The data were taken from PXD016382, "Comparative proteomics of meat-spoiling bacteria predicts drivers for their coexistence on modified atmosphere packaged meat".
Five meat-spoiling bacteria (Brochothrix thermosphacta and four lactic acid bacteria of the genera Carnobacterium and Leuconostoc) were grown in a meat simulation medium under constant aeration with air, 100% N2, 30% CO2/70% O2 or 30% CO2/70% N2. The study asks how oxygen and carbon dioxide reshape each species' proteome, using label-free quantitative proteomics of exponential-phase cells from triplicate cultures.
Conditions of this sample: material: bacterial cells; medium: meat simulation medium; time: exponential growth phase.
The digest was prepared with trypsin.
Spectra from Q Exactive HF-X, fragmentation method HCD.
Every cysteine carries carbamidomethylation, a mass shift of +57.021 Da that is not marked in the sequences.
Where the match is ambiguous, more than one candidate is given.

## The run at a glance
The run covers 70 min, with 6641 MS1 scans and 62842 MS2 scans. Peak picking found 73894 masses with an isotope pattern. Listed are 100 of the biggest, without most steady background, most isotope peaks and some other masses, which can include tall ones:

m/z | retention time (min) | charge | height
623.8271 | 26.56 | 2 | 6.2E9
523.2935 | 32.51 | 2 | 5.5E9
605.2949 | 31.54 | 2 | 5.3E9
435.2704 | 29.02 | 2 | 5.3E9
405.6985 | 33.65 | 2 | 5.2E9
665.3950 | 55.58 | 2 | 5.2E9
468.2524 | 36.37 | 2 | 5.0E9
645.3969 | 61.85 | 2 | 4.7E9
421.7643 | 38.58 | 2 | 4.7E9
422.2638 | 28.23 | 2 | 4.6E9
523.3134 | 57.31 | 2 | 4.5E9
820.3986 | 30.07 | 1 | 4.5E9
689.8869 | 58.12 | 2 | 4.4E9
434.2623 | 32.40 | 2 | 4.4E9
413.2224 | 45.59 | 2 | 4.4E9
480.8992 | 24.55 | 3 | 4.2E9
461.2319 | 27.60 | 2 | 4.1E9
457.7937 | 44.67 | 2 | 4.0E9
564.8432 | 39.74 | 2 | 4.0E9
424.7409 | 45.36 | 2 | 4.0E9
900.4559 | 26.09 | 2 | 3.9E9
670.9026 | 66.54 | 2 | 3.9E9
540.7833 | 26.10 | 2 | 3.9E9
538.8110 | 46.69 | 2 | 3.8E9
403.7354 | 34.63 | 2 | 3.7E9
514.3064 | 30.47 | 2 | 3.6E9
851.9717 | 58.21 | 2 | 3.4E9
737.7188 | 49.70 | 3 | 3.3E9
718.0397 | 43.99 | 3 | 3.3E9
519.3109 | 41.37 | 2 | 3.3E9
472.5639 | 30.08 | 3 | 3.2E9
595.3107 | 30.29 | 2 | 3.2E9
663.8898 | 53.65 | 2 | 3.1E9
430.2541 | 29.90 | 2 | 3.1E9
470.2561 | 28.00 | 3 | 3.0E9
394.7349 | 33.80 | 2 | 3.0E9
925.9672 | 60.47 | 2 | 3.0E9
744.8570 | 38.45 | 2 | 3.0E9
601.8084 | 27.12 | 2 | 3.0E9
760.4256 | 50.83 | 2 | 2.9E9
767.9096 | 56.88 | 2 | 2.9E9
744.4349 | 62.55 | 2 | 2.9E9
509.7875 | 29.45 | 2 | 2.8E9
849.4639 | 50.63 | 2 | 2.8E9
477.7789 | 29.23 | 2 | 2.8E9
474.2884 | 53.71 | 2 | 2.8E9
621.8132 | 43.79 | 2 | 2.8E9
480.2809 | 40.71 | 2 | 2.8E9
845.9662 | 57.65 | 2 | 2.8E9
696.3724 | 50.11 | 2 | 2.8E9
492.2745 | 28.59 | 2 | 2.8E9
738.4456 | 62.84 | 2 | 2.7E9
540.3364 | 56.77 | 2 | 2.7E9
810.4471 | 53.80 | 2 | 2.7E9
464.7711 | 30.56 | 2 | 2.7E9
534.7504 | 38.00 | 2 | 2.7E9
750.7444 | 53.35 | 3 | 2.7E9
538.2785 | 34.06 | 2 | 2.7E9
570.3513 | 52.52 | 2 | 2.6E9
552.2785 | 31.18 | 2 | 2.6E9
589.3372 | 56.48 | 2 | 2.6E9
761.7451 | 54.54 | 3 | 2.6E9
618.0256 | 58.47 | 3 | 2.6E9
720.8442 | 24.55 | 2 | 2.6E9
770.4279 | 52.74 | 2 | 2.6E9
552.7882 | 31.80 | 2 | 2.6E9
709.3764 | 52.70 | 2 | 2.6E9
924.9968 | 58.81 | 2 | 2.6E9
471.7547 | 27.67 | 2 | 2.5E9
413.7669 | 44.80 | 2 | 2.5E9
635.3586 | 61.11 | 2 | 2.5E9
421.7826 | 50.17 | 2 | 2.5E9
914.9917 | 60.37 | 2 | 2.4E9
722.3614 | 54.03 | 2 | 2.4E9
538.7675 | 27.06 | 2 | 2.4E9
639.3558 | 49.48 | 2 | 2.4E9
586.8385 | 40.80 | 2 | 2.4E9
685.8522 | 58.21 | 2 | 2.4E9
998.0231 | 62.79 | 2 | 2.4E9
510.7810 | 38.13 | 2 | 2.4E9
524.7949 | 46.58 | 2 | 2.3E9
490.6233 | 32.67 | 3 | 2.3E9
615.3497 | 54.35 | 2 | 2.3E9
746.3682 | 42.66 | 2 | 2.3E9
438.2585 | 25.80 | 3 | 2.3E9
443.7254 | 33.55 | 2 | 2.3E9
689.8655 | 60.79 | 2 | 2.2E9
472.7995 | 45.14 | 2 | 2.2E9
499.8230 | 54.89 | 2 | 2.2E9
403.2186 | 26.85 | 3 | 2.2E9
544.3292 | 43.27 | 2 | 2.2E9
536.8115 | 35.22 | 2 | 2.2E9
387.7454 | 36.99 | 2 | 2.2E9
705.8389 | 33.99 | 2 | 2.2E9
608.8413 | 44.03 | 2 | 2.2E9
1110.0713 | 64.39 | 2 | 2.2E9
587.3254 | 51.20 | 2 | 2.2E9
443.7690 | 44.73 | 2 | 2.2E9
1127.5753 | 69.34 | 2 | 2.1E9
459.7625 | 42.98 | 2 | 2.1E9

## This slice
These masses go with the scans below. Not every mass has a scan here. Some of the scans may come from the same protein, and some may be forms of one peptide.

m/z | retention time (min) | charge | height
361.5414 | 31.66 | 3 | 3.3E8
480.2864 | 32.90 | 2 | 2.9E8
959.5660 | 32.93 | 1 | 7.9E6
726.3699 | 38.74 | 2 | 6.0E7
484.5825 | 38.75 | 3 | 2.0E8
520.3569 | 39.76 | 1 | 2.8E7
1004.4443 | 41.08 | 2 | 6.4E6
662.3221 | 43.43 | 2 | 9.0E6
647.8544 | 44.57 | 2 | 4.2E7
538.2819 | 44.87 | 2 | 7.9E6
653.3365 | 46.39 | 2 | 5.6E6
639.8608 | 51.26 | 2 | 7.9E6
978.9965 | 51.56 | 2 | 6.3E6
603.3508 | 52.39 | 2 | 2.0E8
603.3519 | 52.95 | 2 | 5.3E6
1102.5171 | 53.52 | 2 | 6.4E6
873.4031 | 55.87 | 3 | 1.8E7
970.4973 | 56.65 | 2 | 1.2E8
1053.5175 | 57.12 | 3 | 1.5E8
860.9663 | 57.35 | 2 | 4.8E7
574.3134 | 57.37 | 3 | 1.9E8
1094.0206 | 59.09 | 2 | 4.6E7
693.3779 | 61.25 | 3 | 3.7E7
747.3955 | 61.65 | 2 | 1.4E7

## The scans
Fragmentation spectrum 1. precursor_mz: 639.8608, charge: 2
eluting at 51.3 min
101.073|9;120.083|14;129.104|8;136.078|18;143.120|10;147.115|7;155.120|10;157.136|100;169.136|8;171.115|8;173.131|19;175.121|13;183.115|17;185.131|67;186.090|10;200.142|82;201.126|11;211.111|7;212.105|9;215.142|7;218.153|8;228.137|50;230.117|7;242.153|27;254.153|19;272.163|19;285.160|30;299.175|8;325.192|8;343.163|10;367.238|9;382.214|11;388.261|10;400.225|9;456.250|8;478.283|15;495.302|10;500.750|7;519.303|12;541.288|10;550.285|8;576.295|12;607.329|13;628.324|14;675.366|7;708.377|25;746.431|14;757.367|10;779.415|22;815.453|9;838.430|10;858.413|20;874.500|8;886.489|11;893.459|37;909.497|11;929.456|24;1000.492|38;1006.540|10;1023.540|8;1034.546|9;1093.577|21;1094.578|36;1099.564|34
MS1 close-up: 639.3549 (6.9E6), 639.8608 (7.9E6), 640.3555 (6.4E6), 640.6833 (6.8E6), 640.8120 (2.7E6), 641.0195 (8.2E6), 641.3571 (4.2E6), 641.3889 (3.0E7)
Proposed sequence: AIANYNIMGLAK
P(correct): 0.90
Protein: Enoyl-[acyl-carrier-protein] reductase [NADH] (fabI, A0AAW9JY40)
Fragment annotation: y1 +K at 147.115; y2 +A at 218.153; y4 +GL at 388.261; y5 +M at 519.303; y7 +NI at 746.431; y8 +Y at 909.497; y9 +N at 1023.540; y10 +A at 1094.578; b2 +AI at 185.131; y1-18 at 129.104; y2-18 at 200.142; y2-17 at 201.126; a2 at 157.136; internal-GLA at 242.153; internal-IAN at 299.175; Imm-Y at 136.078
Likely interfering peptide: ALSLNATEGFVR/2 at m/z 639.35, with y1 at 175.121; b3 at 272.163; y4 at 478.283; y5 at 607.329; y6 at 708.377; y7 at 779.415; y8 at 893.459; y9 at 1006.540; y10 at 1093.577

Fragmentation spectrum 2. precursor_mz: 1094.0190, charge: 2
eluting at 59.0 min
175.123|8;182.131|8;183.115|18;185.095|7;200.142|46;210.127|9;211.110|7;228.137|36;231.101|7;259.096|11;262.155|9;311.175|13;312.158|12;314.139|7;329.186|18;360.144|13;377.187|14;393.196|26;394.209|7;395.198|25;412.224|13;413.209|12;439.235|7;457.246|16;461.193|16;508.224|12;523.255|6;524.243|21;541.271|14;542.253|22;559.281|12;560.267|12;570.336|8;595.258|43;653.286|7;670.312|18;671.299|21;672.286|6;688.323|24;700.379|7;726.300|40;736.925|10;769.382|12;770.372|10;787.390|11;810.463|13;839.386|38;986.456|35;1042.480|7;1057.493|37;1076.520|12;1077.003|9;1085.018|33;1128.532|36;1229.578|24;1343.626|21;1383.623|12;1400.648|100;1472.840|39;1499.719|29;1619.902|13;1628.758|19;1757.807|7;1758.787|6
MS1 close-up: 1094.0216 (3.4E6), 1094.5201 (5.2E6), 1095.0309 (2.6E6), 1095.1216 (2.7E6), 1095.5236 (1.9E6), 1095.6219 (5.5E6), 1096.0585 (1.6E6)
Proposed sequence: QVTTEEVGNTAAFLMSDMSR
P(correct): 0.99
Protein: Enoyl-[acyl-carrier-protein] reductase [NADH] (fabI, A0AAW9JY40)
Fragment annotation: y1 +R at 175.123; y2 +S at 262.155; y3 +M at 393.196; y4 +D at 508.224; y5 +S at 595.258; y6 +M at 726.300; y7 +L at 839.386; y8 +F at 986.456; y9 +A at 1057.493; y10 +A at 1128.532; y11 +T at 1229.578; y12 +N at 1343.626; y13 +G at 1400.648; y14 +V at 1499.719; y15 +E at 1628.758; y16 +E at 1757.807; b2 +QV at 228.137; b3 +T at 329.186; b5 +TE at 559.281; b6 +E at 688.323; b7 +V at 787.390; y13-17 at 1383.623; b2-18 at 210.127; b2-17 at 211.110; b3-18 at 311.175; b3-17 at 312.158; b4-18 at 412.224; b4-17 at 413.209; b5-18 at 541.271; b5-17 at 542.253; b6-18 at 670.312; b6-17 at 671.299; b7-18 at 769.382; b7-17 at 770.372; b10-17 at 1042.480; a2 at 200.142; precursor-18(2+) at 1085.018; internal-TE at 231.101; internal-EE at 259.096; internal-TEE at 360.144; internal-TTEE at 461.193

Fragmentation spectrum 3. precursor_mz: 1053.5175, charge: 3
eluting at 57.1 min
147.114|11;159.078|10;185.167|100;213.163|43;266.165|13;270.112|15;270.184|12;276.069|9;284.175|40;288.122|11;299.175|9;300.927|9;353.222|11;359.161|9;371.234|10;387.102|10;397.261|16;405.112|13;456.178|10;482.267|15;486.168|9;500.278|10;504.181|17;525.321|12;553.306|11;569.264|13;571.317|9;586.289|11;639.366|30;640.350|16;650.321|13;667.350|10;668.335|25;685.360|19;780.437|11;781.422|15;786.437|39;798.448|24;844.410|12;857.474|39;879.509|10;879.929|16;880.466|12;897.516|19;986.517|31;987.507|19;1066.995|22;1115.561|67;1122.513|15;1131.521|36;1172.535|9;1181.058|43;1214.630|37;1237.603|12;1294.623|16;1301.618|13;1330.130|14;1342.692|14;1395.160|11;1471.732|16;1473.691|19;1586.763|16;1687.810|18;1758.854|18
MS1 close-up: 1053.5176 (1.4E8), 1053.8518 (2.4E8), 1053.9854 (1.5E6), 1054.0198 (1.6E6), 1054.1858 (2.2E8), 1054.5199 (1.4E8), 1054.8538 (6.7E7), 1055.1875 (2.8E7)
Proposed sequence: LVGTEANLVECDVATDEQVEEAFNQIHK
P(correct): 0.99
Protein: Enoyl-[acyl-carrier-protein] reductase [NADH] (fabI, A0AAW9JY40)
Fragment annotation: y1 +K at 147.114; y2 +H at 284.175; y3 +I at 397.261; y4 +Q at 525.321; y5 +N at 639.366; y6 +F at 786.437; y7 +A at 857.474; y8 +E at 986.517; y9 +E at 1115.561; y10 +V at 1214.630; y11 +Q at 1342.692; y13 +DE at 1586.763; y14(2+) +T at 844.410; y15 +A at 1758.854; y15(2+) at 879.929; y18(2+) +CDV at 1066.995; y19(2+) +E at 1131.521; y20(2+) +V at 1181.058; y21(2+) +L at 1237.603; y22(2+) +N at 1294.623; y23(2+) +A at 1330.130; y26(2+) +GTE at 1473.691; b2 +LV at 213.163; b3 +G at 270.184; b4 +T at 371.234; b5 +E at 500.278; b6 +A at 571.317; b7 +N at 685.360; b8 +L at 798.448; b9 +V at 897.516; b12 +ECD at 1301.618; b14 +VA at 1471.732; b16 +TD at 1687.810; y2-18 at 266.165; y19-18(2+) at 1122.513; y20-17(2+) at 1172.535; b4-18 at 353.222; b5-18 at 482.267; b6-18 at 553.306; b7-18 at 667.350; b7-17 at 668.335; b8-18 at 780.437; b8-17 at 781.422; b9-18 at 879.509; a2 at 185.167; internal-GT at 159.078; internal-GTE-18 at 270.112; internal-CD at 276.069; internal-GTE at 288.122; internal-ANL at 299.175; internal-GTEA at 359.161; internal-ECD-18 at 387.102; internal-ECD at 405.112; internal-VECD at 504.181

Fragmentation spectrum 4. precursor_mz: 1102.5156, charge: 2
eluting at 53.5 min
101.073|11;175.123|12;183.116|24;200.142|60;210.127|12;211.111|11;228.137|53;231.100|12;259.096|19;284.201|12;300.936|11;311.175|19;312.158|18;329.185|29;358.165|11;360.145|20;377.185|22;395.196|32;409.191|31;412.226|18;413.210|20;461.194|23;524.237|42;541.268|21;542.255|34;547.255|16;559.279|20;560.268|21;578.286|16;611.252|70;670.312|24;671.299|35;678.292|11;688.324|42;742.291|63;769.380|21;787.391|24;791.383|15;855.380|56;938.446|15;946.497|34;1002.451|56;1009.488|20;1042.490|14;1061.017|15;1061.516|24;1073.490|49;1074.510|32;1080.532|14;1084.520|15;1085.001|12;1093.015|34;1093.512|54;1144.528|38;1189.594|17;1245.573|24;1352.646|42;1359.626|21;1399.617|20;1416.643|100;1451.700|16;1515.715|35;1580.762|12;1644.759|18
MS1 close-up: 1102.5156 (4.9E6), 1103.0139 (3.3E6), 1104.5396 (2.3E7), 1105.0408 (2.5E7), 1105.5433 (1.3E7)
Proposed sequence: QVTTEEVGNTAAFLMSDM[Oxidation]SR isolated at M+1
P(correct): 0.99
Protein: Enoyl-[acyl-carrier-protein] reductase [NADH] (fabI, A0AAW9JY40)
Fragment annotation: y1 +R at 175.123; y3 +M[Oxidation]S at 409.191; y5 +SD at 611.252; y6 +M at 742.291; y7 +L at 855.380; y8 +F at 1002.451; y9 +A at 1073.490; y10 +A at 1144.528; y11 +T at 1245.573; y12 +N at 1359.626; y13 +G at 1416.643; y14 +V at 1515.715; y15 +E at 1644.759; b2 +QV at 228.137; b3 +T at 329.185; b5 +TE at 559.279; b6 +E at 688.324; b7 +V at 787.391; y5-64 at 547.255; y6-64 at 678.292; y7-64 at 791.383; y8-64 at 938.446; y9-64 at 1009.488; y10-64 at 1080.532; y13-64 at 1352.646; y13-17 at 1399.617; y15-64 at 1580.762; b2-18 at 210.127; b2-17 at 211.111; b3-18 at 311.175; b3-17 at 312.158; b4-18 at 412.226; b4-17 at 413.210; b5-18 at 541.268; b5-17 at 542.255; b6-18 at 670.312; b6-17 at 671.299; b7-18 at 769.380; b10-17 at 1042.490; a1 at 101.073; a2 at 200.142; precursor-18(2+) at 1093.015; precursor-17(2+) at 1093.512; internal-TE at 231.100; internal-EE at 259.096; internal-EEV at 358.165; internal-TEE at 360.145; internal-TTEE at 461.194

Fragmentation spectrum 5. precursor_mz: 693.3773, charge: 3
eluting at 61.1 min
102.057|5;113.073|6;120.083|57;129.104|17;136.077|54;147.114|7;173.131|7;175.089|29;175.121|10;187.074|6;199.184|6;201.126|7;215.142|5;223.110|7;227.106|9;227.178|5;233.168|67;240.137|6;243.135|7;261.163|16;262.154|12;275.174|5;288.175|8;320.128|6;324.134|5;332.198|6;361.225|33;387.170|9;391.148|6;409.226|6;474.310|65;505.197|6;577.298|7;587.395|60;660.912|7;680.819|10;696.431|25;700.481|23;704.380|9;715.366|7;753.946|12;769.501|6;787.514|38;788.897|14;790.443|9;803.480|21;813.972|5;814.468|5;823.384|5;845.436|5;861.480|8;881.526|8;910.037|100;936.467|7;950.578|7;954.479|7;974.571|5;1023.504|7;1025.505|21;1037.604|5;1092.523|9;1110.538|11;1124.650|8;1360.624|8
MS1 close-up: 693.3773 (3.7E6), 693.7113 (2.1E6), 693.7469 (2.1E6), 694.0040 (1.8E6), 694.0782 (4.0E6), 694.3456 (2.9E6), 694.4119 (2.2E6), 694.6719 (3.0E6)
Proposed sequence: EGFAIAHDISSYSLLLVSR
P(correct): 0.99
Protein: Enoyl-[acyl-carrier-protein] reductase [NADH] (fabI, A0AAW9JY40)
Fragment annotation: y1 +R at 175.121; y2 +S at 262.154; y3 +V at 361.225; y4 +L at 474.310; y5 +L at 587.395; y6 +L at 700.481; y7 +S at 787.514; y8 +Y at 950.578; y9 +S at 1037.604; y10 +S at 1124.650; b2 +EG at 187.074; b9 at 954.479; y7-18 at 769.501; b4-18 at 387.170; b8-18 at 823.384; b9-18 at 936.467; b10-18 at 1023.504; b11-18 at 1110.538; b13-18 at 1360.624; b13-18(2+) at 680.819; a1 at 102.057; internal-IS-28 at 173.131; internal-LL-28 at 199.184; internal-IS at 201.126; internal-LL at 227.178; internal-AHD at 324.134; Imm-F at 120.083; Imm-Y at 136.077

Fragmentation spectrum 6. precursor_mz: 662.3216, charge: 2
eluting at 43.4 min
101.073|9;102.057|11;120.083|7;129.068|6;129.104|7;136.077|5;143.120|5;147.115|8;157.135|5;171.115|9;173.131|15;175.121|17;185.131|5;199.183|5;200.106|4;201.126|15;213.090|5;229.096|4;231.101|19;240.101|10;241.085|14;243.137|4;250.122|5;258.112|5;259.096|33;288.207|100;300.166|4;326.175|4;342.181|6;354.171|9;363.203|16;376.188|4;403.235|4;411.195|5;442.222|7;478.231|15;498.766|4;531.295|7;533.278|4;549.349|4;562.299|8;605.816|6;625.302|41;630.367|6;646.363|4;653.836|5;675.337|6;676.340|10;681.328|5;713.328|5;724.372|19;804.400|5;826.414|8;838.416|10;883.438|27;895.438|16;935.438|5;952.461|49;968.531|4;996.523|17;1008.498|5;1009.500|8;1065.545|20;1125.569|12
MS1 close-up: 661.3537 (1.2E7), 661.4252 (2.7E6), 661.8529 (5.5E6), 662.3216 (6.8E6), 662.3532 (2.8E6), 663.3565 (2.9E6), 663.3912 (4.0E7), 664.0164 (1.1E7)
Proposed sequence: EELGGNVFDSTR
P(correct): 0.99
Protein: Enoyl-[acyl-carrier-protein] reductase [NADH] (fabI, A0AAW9JY40)
Fragment annotation: y1 +R at 175.121; y3 +ST at 363.203; y4 +D at 478.231; y5 +F at 625.302; y6 +V at 724.372; y7 +N at 838.416; y8 +G at 895.438; y9 +G at 952.461; y10 +L at 1065.545; y10(2+) at 533.278; b2 +EE at 259.096; y9-17 at 935.438; b2-18 at 241.085; b3-18 at 354.171; b4-18 at 411.195; b7-18 at 681.328; a1 at 102.057; a2 at 231.101; internal-LG-28 at 143.120; internal-LG at 171.115; internal-GGN at 229.096; internal-EL at 243.137; internal-LGGN at 342.181; Imm-F at 120.083

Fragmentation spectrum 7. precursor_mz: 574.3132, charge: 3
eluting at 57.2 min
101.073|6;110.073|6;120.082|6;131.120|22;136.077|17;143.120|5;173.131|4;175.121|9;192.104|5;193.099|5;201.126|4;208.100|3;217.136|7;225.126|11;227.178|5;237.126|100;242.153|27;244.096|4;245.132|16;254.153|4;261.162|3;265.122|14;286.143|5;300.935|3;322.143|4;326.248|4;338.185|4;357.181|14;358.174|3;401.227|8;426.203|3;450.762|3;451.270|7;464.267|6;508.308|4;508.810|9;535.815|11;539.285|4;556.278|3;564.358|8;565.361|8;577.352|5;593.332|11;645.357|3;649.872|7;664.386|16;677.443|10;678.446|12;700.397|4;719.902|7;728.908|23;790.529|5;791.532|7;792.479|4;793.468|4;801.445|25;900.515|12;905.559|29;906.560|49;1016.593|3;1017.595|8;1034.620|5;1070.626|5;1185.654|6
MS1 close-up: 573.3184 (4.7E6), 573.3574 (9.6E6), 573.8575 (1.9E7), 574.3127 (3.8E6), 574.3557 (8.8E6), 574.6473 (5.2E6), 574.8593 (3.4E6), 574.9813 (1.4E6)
Proposed sequence: TYGTIDGLVHSIAFAR
P(correct): 0.99
Protein: Enoyl-[acyl-carrier-protein] reductase [NADH] (fabI, A0AAW9JY40)
Fragment annotation: y1 +R at 175.121; y4 +AFA at 464.267; y5 +I at 577.352; y6 +S at 664.386; y7 +H at 801.445; y7(2+) at 401.227; y8 +V at 900.515; y8(2+) at 450.762; y10 +GL at 1070.626; y10(2+) at 535.815; y11 +D at 1185.654; y11(2+) at 593.332; y12(2+) +I at 649.872; y13(2+) +T at 700.397; y14(2+) +G at 728.908; b2 +TY at 265.122; b3 +G at 322.143; y14-18(2+) at 719.902; a2 at 237.126; internal-SI-28 at 173.131; internal-SI at 201.126; internal-IDG at 286.143; internal-HSI at 338.185; Imm-H at 110.073; Imm-F at 120.082; Imm-Y at 136.077

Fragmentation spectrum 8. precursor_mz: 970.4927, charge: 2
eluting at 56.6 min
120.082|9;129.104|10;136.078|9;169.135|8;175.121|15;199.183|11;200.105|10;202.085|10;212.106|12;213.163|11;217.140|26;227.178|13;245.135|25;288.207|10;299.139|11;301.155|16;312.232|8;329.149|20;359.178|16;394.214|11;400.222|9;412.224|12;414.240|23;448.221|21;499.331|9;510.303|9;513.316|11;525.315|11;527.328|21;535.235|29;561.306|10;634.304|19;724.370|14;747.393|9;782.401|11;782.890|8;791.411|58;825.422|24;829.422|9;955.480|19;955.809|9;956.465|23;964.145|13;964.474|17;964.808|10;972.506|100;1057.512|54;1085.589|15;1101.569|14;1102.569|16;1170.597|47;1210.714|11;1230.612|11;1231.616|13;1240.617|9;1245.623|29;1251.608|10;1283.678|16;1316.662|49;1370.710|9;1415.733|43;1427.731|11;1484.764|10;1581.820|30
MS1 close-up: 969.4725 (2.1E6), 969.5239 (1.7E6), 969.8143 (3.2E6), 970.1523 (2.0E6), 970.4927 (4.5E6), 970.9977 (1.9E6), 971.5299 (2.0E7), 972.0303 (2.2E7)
Proposed sequence: IMNPGGSIITMTYIGSER
P(correct): 0.90
Protein: Enoyl-[acyl-carrier-protein] reductase [NADH] (fabI, A0AAW9JY40)
Fragment annotation: y1 +R at 175.121; y4 +GSE at 448.221; y5 +I at 561.306; y6 +Y at 724.370; y7 +T at 825.422; y8 +M at 956.465; y9 +T at 1057.512; y10 +I at 1170.597; y11 +I at 1283.678; y12 +S at 1370.710; y13 +G at 1427.731; y14 +G at 1484.764; y15 +P at 1581.820; y15(2+) at 791.411; b2 +IM at 245.135; b3 +N at 359.178; y15-18(2+) at 782.401; y15-17(2+) at 782.890; a2 at 217.140; internal-GGS at 202.085; internal-PGG at 212.106; internal-PGGS at 299.139; internal-PGGSI at 412.224; Imm-Y at 136.078

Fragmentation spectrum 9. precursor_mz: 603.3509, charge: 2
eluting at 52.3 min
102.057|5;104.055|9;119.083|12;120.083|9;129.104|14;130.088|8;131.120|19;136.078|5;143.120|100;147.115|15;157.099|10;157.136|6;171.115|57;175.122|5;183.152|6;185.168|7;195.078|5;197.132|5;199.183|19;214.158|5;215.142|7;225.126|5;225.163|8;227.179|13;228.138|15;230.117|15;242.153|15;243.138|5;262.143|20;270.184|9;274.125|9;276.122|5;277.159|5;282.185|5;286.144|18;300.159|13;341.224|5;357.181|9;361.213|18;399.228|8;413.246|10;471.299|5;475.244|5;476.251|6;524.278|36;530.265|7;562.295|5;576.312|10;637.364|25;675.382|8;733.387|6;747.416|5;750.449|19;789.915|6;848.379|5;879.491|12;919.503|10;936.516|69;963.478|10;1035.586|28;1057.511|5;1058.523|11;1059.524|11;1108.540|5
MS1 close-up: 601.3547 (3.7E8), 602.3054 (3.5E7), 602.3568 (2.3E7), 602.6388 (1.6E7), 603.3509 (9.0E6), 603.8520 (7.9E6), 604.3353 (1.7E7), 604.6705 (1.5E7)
Proposed sequence: GIVGEIIYVDK
P(correct): 0.99
Protein: Enoyl-[acyl-carrier-protein] reductase [NADH] (fabI, A0AAW9JY40)
Fragment annotation: y1 +K at 147.115; y2 +D at 262.143; y3 +V at 361.213; y4 +Y at 524.278; y5 +I at 637.364; y6 +I at 750.449; y7 +E at 879.491; y8 +G at 936.516; y9 +V at 1035.586; b2 +GI at 171.115; b3 +V at 270.184; y1-18 at 129.104; y1-17 at 130.088; a2 at 143.120; internal-VG at 157.099; internal-II-28 at 199.183; internal-EI-28 at 215.142; internal-EI-18 at 225.126; internal-II at 227.179; internal-EI at 243.138; internal-IY at 277.159; internal-VGE at 286.144; internal-GEI at 300.159; internal-IVGE at 399.228; internal-GEII at 413.246; Imm-E at 102.057; Imm-Y at 136.078

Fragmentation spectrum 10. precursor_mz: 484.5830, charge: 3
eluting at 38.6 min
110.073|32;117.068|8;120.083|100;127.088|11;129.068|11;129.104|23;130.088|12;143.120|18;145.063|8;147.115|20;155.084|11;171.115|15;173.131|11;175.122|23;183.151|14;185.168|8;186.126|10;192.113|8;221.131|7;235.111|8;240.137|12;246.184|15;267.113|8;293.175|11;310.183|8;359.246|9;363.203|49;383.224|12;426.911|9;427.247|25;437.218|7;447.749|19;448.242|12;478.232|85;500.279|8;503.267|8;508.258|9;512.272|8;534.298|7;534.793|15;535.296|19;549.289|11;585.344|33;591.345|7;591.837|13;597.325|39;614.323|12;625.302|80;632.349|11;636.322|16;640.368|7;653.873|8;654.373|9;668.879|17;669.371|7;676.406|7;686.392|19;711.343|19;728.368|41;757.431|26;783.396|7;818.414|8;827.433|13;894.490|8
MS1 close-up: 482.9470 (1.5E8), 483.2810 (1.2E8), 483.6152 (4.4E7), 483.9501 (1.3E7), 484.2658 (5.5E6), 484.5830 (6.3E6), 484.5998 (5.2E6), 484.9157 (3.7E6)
Compared with scan 6, the neutral mass is about 128.10 Da heavier. Recurring here: scan 6's y1, y3, y4 and y5.
Proposed sequence: KEELGGNVFDSTR
P(correct): 0.99
Protein: Enoyl-[acyl-carrier-protein] reductase [NADH] (fabI, A0AAW9JY40)
Fragment annotation: y1 +R at 175.122; y3 +ST at 363.203; y4 +D at 478.232; y5 +F at 625.302; b4 at 500.279; b6 +GG at 614.323; b7 +N at 728.368; b8 +V at 827.433; b2-18 at 240.137; b7-17 at 711.343; Imm-F at 120.083
Likely interfering peptide: GSLGIEHATPEAIR/3 at m/z 484.27, with b2 at 145.063; y3 at 359.246; y5 at 585.344; y6 at 686.392; y7 at 757.431; y8 at 894.490

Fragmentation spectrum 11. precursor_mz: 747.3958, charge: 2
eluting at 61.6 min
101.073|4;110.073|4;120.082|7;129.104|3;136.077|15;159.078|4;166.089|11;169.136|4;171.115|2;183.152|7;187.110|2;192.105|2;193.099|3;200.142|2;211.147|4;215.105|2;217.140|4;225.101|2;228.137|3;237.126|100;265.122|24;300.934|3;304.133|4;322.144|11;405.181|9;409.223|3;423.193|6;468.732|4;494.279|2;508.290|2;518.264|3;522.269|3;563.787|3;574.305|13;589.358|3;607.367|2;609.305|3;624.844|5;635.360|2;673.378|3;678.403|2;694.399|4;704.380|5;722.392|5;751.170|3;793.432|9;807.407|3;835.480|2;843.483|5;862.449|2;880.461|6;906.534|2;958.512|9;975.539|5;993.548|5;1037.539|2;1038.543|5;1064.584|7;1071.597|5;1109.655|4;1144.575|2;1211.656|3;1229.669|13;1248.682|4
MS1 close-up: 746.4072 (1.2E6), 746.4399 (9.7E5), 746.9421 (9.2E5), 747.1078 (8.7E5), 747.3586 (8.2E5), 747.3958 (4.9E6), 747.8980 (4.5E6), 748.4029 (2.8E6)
Relative to scan 7, this peptide measures about 227.14 Da lighter. Recurring here: scan 7's b2 and b3. Moved by the same mass: scan 7's y4 to 237.126 (y2 here), y7 to 574.305 (y5 here), y8 to 673.378 (y6 here), y10 to 843.483 (y8 here), y11 to 958.512 (y9 here).
Proposed sequence: TYGTIDGLVHSIAF
P(correct): 0.99
Protein: Enoyl-[acyl-carrier-protein] reductase [NADH] (fabI, A0AAW9JY40)
Fragment annotation: y1 +F at 166.089; y2 +A at 237.126; y5 +HSI at 574.305; y6 +V at 673.378; y8 +GL at 843.483; y9 +D at 958.512; y10 +I at 1071.597; y12 +GT at 1229.669; b2 +TY at 265.122; b3 +G at 322.144; b4 +T at 423.193; b11 at 1144.575; y12-18 at 1211.656; b3-18 at 304.133; b4-18 at 405.181; b5-18 at 518.264; b11-18(2+) at 563.787; internal-GT at 159.078; internal-GL at 171.115; internal-HS at 225.101; internal-HSIA at 409.223; Imm-H at 110.073; Imm-F at 120.082; Imm-Y at 136.077

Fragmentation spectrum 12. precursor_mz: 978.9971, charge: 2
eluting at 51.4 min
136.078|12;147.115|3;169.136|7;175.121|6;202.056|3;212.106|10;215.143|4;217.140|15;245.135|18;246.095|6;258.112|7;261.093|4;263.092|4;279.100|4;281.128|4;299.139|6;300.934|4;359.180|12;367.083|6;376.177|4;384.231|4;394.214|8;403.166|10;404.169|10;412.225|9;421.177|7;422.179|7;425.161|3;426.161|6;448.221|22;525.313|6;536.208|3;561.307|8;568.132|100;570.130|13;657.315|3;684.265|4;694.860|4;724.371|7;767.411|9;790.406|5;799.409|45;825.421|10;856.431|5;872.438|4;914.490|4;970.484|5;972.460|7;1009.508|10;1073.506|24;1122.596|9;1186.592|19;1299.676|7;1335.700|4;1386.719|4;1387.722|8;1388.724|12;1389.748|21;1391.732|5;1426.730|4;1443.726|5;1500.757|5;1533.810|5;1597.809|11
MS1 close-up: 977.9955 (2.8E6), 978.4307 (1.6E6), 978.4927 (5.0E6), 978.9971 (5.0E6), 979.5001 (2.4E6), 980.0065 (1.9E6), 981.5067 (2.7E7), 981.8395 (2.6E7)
Proposed sequence: IMNPGGSIITM[Oxidation]TYIGSER isolated at M+1
P(correct): 0.99
Protein: Enoyl-[acyl-carrier-protein] reductase [NADH] (fabI, A0AAW9JY40)
Fragment annotation: y1 +R at 175.121; y4 +GSE at 448.221; y5 +I at 561.307; y6 +Y at 724.371; y7 +T at 825.421; y8 +M[Oxidation] at 972.460; y9 +T at 1073.506; y10 +I at 1186.592; y11 +I at 1299.676; y12 +S at 1386.719; y13 +G at 1443.726; y14 +G at 1500.757; y15 +P at 1597.809; y15(2+) at 799.409; y16(2+) +N at 856.431; b2 +IM at 245.135; b3 +N at 359.180; b7 at 657.315; y9-64 at 1009.508; y10-64 at 1122.596; y15-64 at 1533.810; y15-64(2+) at 767.411; y15-18(2+) at 790.406; a2 at 217.140; internal-NP at 212.106; internal-IT at 215.143; internal-MN at 246.095; internal-PGGS at 299.139; internal-PGGSI at 412.225; internal-PGGSII at 525.313; Imm-Y at 136.078; y12 iso1 at 1387.722; y12 iso2 at 1388.724

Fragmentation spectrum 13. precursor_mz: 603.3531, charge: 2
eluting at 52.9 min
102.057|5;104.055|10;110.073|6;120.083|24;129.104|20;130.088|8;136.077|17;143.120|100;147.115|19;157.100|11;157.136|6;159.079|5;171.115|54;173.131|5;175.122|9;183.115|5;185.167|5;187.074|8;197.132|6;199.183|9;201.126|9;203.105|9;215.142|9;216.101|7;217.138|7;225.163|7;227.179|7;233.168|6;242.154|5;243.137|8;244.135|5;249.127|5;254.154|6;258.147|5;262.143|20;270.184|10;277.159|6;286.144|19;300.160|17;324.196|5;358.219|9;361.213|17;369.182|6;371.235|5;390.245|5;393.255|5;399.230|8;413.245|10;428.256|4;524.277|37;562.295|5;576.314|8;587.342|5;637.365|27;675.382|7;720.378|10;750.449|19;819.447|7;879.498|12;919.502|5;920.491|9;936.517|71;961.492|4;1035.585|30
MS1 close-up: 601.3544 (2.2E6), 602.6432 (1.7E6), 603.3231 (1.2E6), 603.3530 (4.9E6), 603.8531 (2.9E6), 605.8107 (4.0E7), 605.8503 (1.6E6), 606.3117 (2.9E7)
Same precursor as scan 9. The peaks in common include that scan's y2, y3, y4, y5, y6, y7, y8 and y9.
Proposed sequence: GIVGEIIYVDK
P(correct): 0.99
Protein: Enoyl-[acyl-carrier-protein] reductase [NADH] (fabI, A0AAW9JY40)
Fragment annotation: y1 +K at 147.115; y2 +D at 262.143; y3 +V at 361.213; y4 +Y at 524.277; y5 +I at 637.365; y6 +I at 750.449; y7 +E at 879.498; y8 +G at 936.517; y9 +V at 1035.585; b2 +GI at 171.115; b3 +V at 270.184; y1-18 at 129.104; y1-17 at 130.088; y2-18 at 244.135; a2 at 143.120; internal-VG at 157.100; internal-GE-28 at 159.079; internal-GE at 187.074; internal-II-28 at 199.183; internal-EI-28 at 215.142; internal-II at 227.179; internal-EI at 243.137; internal-IY at 277.159; internal-VGE at 286.144; internal-GEI at 300.160; internal-IIY at 390.245; internal-IVGE at 399.230; internal-GEII at 413.245; Imm-E at 102.057; Imm-Y at 136.077

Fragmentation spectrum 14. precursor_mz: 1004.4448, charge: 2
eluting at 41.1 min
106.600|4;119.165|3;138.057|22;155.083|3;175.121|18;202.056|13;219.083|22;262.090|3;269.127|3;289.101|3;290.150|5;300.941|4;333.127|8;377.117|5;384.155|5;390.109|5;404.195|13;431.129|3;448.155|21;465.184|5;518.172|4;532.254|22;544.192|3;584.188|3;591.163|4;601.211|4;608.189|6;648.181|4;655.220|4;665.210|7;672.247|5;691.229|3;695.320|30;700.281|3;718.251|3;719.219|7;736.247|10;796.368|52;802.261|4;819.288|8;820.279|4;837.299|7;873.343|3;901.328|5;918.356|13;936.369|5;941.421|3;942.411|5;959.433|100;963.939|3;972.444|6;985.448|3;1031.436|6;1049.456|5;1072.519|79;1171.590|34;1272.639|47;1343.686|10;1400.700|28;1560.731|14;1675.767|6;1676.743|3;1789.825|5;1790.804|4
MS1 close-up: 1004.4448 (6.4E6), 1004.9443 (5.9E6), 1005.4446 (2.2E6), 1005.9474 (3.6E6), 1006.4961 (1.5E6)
Proposed sequence: AM[Oxidation]NDCGATVIYTYQNDR
P(correct): 0.99
Protein: Enoyl-[acyl-carrier-protein] reductase [NADH] (fabI, A0AAW9JY40)
Fragment annotation: y1 +R at 175.121; y2 +D at 290.150; y3 +N at 404.195; y4 +Q at 532.254; y5 +Y at 695.320; y6 +T at 796.368; y7 +Y at 959.433; y8 +I at 1072.519; y9 +V at 1171.590; y10 +T at 1272.639; y11 +A at 1343.686; y12 +G at 1400.700; y13 +C at 1560.731; y14 +D at 1675.767; b2 +AM[Oxidation] at 219.083; b3 +N at 333.127; b4 +D at 448.155; b5 +C at 608.189; b6 +G at 665.210; b7 +A at 736.247; b8 +T at 837.299; b9 +V at 936.369; b10 +I at 1049.456; y7-18 at 941.421; y7-17 at 942.411; b2-64 at 155.083; b3-64 at 269.127; b4-64 at 384.155; b4-17 at 431.129; b5-64 at 544.192; b5-17 at 591.163; b6-64 at 601.211; b6-17 at 648.181; b7-64 at 672.247; b7-17 at 719.219; b8-18 at 819.288; b8-17 at 820.279; b9-18 at 918.356; b10-64 at 985.448; b10-18 at 1031.436; precursor-64(2+) at 972.444; internal-M[Oxidation]N at 262.090; internal-CGA at 289.101; internal-M[Oxidation]ND at 377.117

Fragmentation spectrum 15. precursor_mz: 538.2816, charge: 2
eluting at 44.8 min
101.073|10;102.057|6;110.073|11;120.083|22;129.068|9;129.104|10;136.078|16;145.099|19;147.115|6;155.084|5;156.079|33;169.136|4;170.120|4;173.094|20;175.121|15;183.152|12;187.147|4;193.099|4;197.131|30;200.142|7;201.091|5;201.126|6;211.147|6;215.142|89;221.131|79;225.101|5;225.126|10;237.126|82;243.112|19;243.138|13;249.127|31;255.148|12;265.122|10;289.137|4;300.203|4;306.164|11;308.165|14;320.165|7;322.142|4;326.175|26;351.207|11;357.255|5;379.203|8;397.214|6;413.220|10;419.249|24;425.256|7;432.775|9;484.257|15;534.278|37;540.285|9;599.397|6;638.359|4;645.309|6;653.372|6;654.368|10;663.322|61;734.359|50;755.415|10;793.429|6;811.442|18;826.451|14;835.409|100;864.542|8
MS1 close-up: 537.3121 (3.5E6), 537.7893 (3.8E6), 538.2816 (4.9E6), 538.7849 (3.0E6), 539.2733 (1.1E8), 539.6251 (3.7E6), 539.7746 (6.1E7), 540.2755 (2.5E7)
Compared with scan 11, the neutral mass is about 418.23 Da lighter. Recurring here: scan 11's b2 and b3. Shifted by that mass: scan 11's y5 to 156.079 (y1 here), y6 to 255.148 (y2 here), y8 to 425.256 (y4 here), y9 to 540.285 (y5 here), y10 to 653.372 (y6 here).
Proposed sequence: TYGTIDGLVH
P(correct): 0.95
Protein: Enoyl-[acyl-carrier-protein] reductase [NADH] (fabI, A0AAW9JY40)
Fragment annotation: y1 +H at 156.079; y2 +V at 255.148; y4 +GL at 425.256; y5 +D at 540.285; y6 +I at 653.372; y8 +GT at 811.442; b2 +TY at 265.122; b3 +G at 322.142; y8-18 at 793.429; a2 at 237.126; Imm-H at 110.073; Imm-Y at 136.078

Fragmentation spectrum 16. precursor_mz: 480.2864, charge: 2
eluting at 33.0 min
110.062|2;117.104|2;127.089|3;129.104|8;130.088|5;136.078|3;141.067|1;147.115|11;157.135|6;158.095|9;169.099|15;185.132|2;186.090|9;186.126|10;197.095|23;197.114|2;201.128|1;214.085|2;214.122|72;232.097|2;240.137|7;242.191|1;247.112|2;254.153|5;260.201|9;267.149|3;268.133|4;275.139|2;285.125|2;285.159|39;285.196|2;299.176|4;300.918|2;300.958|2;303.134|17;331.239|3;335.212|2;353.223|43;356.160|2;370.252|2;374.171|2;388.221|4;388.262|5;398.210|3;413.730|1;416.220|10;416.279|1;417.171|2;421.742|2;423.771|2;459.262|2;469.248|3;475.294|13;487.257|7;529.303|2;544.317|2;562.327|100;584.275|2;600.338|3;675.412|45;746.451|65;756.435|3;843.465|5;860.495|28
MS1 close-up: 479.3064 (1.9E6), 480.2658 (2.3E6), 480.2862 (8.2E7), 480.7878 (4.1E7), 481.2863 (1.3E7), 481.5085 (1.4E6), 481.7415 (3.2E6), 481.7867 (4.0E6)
Proposed sequence: VNAISSGAIK
P(correct): 0.99
Protein: Enoyl-[acyl-carrier-protein] reductase [NADH] (fabI, A0AAW9JY40)
Fragment annotation: y1 +K at 147.115; y2 +I at 260.201; y3 +A at 331.239; y4 +G at 388.262; y5 +S at 475.294; y6 +S at 562.327; y7 +I at 675.412; y8 +A at 746.451; y9 +N at 860.495; b2 +VN at 214.122; b3 +A at 285.159; y1-18 at 129.104; y1-17 at 130.088; y2-18 at 242.191; y4-18 at 370.252; y6-18 at 544.317; y9-17 at 843.465; y9-18(2+) at 421.742; b2-17 at 197.095; b3-18 at 267.149; b3-17 at 268.133; a2 at 186.126; internal-AI-28 at 157.135; internal-NA-28 at 158.095; internal-AI at 185.132; internal-NA at 186.090; internal-IS at 201.128; internal-SSG-18 at 214.085; internal-SSG at 232.097; internal-NAI at 299.176; internal-SSGA at 303.134

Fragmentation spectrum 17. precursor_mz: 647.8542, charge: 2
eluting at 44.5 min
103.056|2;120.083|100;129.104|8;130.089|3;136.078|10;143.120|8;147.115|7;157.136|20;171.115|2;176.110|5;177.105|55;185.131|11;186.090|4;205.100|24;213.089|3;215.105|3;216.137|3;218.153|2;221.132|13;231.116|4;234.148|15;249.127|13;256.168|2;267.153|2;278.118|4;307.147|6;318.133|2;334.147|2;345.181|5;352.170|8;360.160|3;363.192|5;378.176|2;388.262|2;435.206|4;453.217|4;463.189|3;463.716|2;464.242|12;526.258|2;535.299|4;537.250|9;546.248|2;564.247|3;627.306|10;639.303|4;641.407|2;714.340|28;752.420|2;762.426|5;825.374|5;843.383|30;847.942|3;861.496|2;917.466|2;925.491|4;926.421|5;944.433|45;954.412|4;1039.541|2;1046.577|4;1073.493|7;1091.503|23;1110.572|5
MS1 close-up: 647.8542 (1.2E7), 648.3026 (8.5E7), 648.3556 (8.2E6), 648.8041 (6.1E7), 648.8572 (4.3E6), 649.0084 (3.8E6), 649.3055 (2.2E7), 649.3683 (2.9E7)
Relative to scan 1, the neutral mass is about 15.99 Da heavier. Recurring here: that scan's b2, y1, y2 and y4. Moved by the same mass: that scan's y5 to 535.299, y7 to 762.426, y8 to 925.491, y9 to 1039.541, y10 to 1110.572.
Proposed sequence: AIANYNIM[Oxidation]GLAK
P(correct): 0.90
Protein: Enoyl-[acyl-carrier-protein] reductase [NADH] (fabI, A0AAW9JY40)
Fragment annotation: y1 +K at 147.115; y2 +A at 218.153; y4 +GL at 388.262; y5 +M[Oxidation] at 535.299; y7 +NI at 762.426; y8 +Y at 925.491; y9 +N at 1039.541; y10 +A at 1110.572; b2 +AI at 185.131; b3 +A at 256.168; y1-18 at 129.104; y1-17 at 130.089; y8-64 at 861.496; y10-64 at 1046.577; a2 at 157.136; Imm-Y at 136.078
Likely interfering peptide: GFFTESYTESK/2 at m/z 648.30, with b2 at 205.100; y2 at 234.148; b3 at 352.170; y3 at 363.192; b4 at 453.217; y4 at 464.242; y5 at 627.306; y6 at 714.340; y7 at 843.383; y8 at 944.433; y9 at 1091.503

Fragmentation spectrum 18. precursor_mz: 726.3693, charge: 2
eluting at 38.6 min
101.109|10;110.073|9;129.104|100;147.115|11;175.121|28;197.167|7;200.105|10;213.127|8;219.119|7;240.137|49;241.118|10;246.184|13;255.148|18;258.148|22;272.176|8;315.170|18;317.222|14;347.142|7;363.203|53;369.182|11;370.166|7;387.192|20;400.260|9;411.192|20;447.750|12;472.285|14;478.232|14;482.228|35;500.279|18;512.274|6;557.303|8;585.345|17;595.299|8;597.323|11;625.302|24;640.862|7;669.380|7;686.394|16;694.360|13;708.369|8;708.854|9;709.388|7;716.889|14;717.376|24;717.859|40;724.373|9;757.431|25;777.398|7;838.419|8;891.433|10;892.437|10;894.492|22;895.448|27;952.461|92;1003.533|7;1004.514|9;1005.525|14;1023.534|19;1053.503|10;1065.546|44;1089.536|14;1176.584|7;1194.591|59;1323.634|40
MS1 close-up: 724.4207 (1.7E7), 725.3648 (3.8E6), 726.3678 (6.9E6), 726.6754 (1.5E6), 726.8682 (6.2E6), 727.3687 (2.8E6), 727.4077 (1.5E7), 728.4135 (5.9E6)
The same neutral mass as scan 10, in a different charge state and at about the same time. The peaks in common include scan 10's b4, y1, y3, y4 and y5.
Proposed sequence: KEELGGNVFDSTR
P(correct): 0.99
Protein: Enoyl-[acyl-carrier-protein] reductase [NADH] (fabI, A0AAW9JY40)
Fragment annotation: y1 +R at 175.121; y3 +ST at 363.203; y4 +D at 478.232; y5 +F at 625.302; y6 +V at 724.373; y7 +N at 838.419; y9 +GG at 952.461; y10 +L at 1065.546; y11 +E at 1194.591; y12 +E at 1323.634; b2 +KE at 258.148; b3 +E at 387.192; b4 +L at 500.279; b5 +G at 557.303; b10 at 1089.536; y11-18 at 1176.584; b2-18 at 240.137; b2-17 at 241.118; b3-18 at 369.182; b3-17 at 370.166; a1 at 101.109; a4 at 472.285; precursor-17(2+) at 717.859

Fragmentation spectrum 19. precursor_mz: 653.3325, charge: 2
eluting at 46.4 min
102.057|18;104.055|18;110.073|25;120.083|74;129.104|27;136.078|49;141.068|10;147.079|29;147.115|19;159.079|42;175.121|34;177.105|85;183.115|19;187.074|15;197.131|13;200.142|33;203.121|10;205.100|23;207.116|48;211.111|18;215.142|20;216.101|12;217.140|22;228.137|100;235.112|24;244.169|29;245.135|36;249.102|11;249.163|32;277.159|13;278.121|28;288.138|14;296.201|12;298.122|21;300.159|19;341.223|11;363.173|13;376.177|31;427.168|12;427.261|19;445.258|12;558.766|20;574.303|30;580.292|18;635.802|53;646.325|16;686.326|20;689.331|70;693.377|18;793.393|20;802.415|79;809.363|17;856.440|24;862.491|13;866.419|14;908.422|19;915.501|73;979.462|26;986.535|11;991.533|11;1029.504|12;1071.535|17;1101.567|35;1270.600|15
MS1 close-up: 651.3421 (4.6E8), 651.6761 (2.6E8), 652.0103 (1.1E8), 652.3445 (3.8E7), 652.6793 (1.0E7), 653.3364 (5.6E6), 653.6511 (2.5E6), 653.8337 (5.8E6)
Proposed sequence: GFN[Deamidated]ALLDEQAAR
P(correct): 0.99
Protein: Enoyl-[acyl-carrier-protein] reductase [NADH] (fabI, A0AAW9JY40)
Fragment annotation: y1 +R at 175.121; y4 +QAA at 445.258; y5 +E at 574.303; y6 +D at 689.331; y7 +L at 802.415; y8 +L at 915.501; y9 +A at 986.535; y10 +N[Deamidated] at 1101.567; b2 +GF at 205.100; a2 at 177.105; internal-N[Deamidated]AL at 300.159; Imm-E at 102.057; Imm-F at 120.083

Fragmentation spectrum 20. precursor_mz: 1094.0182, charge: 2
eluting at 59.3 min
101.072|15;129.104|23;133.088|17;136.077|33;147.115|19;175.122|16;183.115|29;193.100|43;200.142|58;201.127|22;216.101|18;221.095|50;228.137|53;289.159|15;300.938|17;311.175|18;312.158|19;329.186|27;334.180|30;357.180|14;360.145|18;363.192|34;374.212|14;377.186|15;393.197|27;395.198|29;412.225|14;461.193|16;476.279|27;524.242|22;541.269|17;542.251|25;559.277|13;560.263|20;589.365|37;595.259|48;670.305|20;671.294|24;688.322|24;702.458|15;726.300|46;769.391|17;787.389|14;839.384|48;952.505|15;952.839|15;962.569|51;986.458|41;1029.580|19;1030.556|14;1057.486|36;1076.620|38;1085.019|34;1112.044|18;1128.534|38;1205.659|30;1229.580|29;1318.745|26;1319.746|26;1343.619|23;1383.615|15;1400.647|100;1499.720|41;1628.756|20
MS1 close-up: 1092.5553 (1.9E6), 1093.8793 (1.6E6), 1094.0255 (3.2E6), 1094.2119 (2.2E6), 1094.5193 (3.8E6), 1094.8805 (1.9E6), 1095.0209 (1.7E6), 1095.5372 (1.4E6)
Same precursor as scan 2 and at about the same time. Shared peaks include that scan's y8, y9, y10, y11, y12, y13, y14 and y15.
Proposed sequence: QVTTEEVGNTAAFLMSDMSR
P(correct): 0.99
Protein: Enoyl-[acyl-carrier-protein] reductase [NADH] (fabI, A0AAW9JY40)
Fragment annotation: y1 +R at 175.122; y3 +MS at 393.197; y5 +SD at 595.259; y6 +M at 726.300; y7 +L at 839.384; y8 +F at 986.458; y9 +A at 1057.486; y10 +A at 1128.534; y11 +T at 1229.580; y12 +N at 1343.619; y13 +G at 1400.647; y14 +V at 1499.720; y15 +E at 1628.756; b2 +QV at 228.137; b3 +T at 329.186; b5 +TE at 559.277; b6 +E at 688.322; b7 +V at 787.389; y13-17 at 1383.615; b3-18 at 311.175; b3-17 at 312.158; b4-18 at 412.225; b5-18 at 541.269; b5-17 at 542.251; b6-18 at 670.305; b6-17 at 671.294; b7-18 at 769.391; a1 at 101.072; a2 at 200.142; precursor-18(2+) at 1085.019; internal-VT-18 at 183.115; internal-VT at 201.127; internal-NT at 216.101; internal-TEE at 360.145; internal-TTEE at 461.193

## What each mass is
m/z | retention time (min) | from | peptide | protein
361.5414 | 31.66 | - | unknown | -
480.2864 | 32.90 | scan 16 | VNAISSGAIK | fabI
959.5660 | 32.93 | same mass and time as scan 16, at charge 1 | VNAISSGAIK | fabI
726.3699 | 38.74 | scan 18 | KEELGGNVFDSTR | fabI
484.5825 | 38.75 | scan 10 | KEELGGNVFDSTR | fabI
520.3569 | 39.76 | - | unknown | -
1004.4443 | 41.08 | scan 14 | AM[Oxidation]NDCGATVIYTYQNDR | fabI
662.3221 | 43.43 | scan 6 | EELGGNVFDSTR | fabI
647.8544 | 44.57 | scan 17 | AIANYNIM[Oxidation]GLAK | fabI
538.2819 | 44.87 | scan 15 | TYGTIDGLVH | fabI
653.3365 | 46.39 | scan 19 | GFN[Deamidated]ALLDEQAAR | fabI
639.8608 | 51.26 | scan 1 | AIANYNIMGLAK | fabI
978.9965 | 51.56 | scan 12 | IMNPGGSIITM[Oxidation]TYIGSER isolated at M+1 | fabI
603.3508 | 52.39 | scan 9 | GIVGEIIYVDK | fabI
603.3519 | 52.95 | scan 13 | GIVGEIIYVDK | fabI
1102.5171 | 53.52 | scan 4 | QVTTEEVGNTAAFLMSDM[Oxidation]SR isolated at M+1 | fabI
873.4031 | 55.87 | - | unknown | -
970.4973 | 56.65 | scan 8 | IMNPGGSIITMTYIGSER | fabI
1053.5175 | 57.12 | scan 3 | LVGTEANLVECDVATDEQVEEAFNQIHK | fabI
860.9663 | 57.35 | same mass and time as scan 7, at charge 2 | TYGTIDGLVHSIAFAR | fabI
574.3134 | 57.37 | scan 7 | TYGTIDGLVHSIAFAR | fabI
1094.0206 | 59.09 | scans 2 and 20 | QVTTEEVGNTAAFLMSDMSR | fabI
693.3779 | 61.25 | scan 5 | EGFAIAHDISSYSLLLVSR | fabI
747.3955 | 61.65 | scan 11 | TYGTIDGLVHSIAF | fabI

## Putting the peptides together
- Scans 1, 2, 3, 4, 5, 6, 7, 8, 9, 10, 11, 12, 13, 14, 15, 16, 17, 18, 19 and 20: 14 peptides of Enoyl-[acyl-carrier-protein] reductase [NADH] (fabI, A0AAW9JY40). These scans cover residues 28-44, 52-127, 132-161, 182-191, 200-211 and 217-247 of its 252 residues.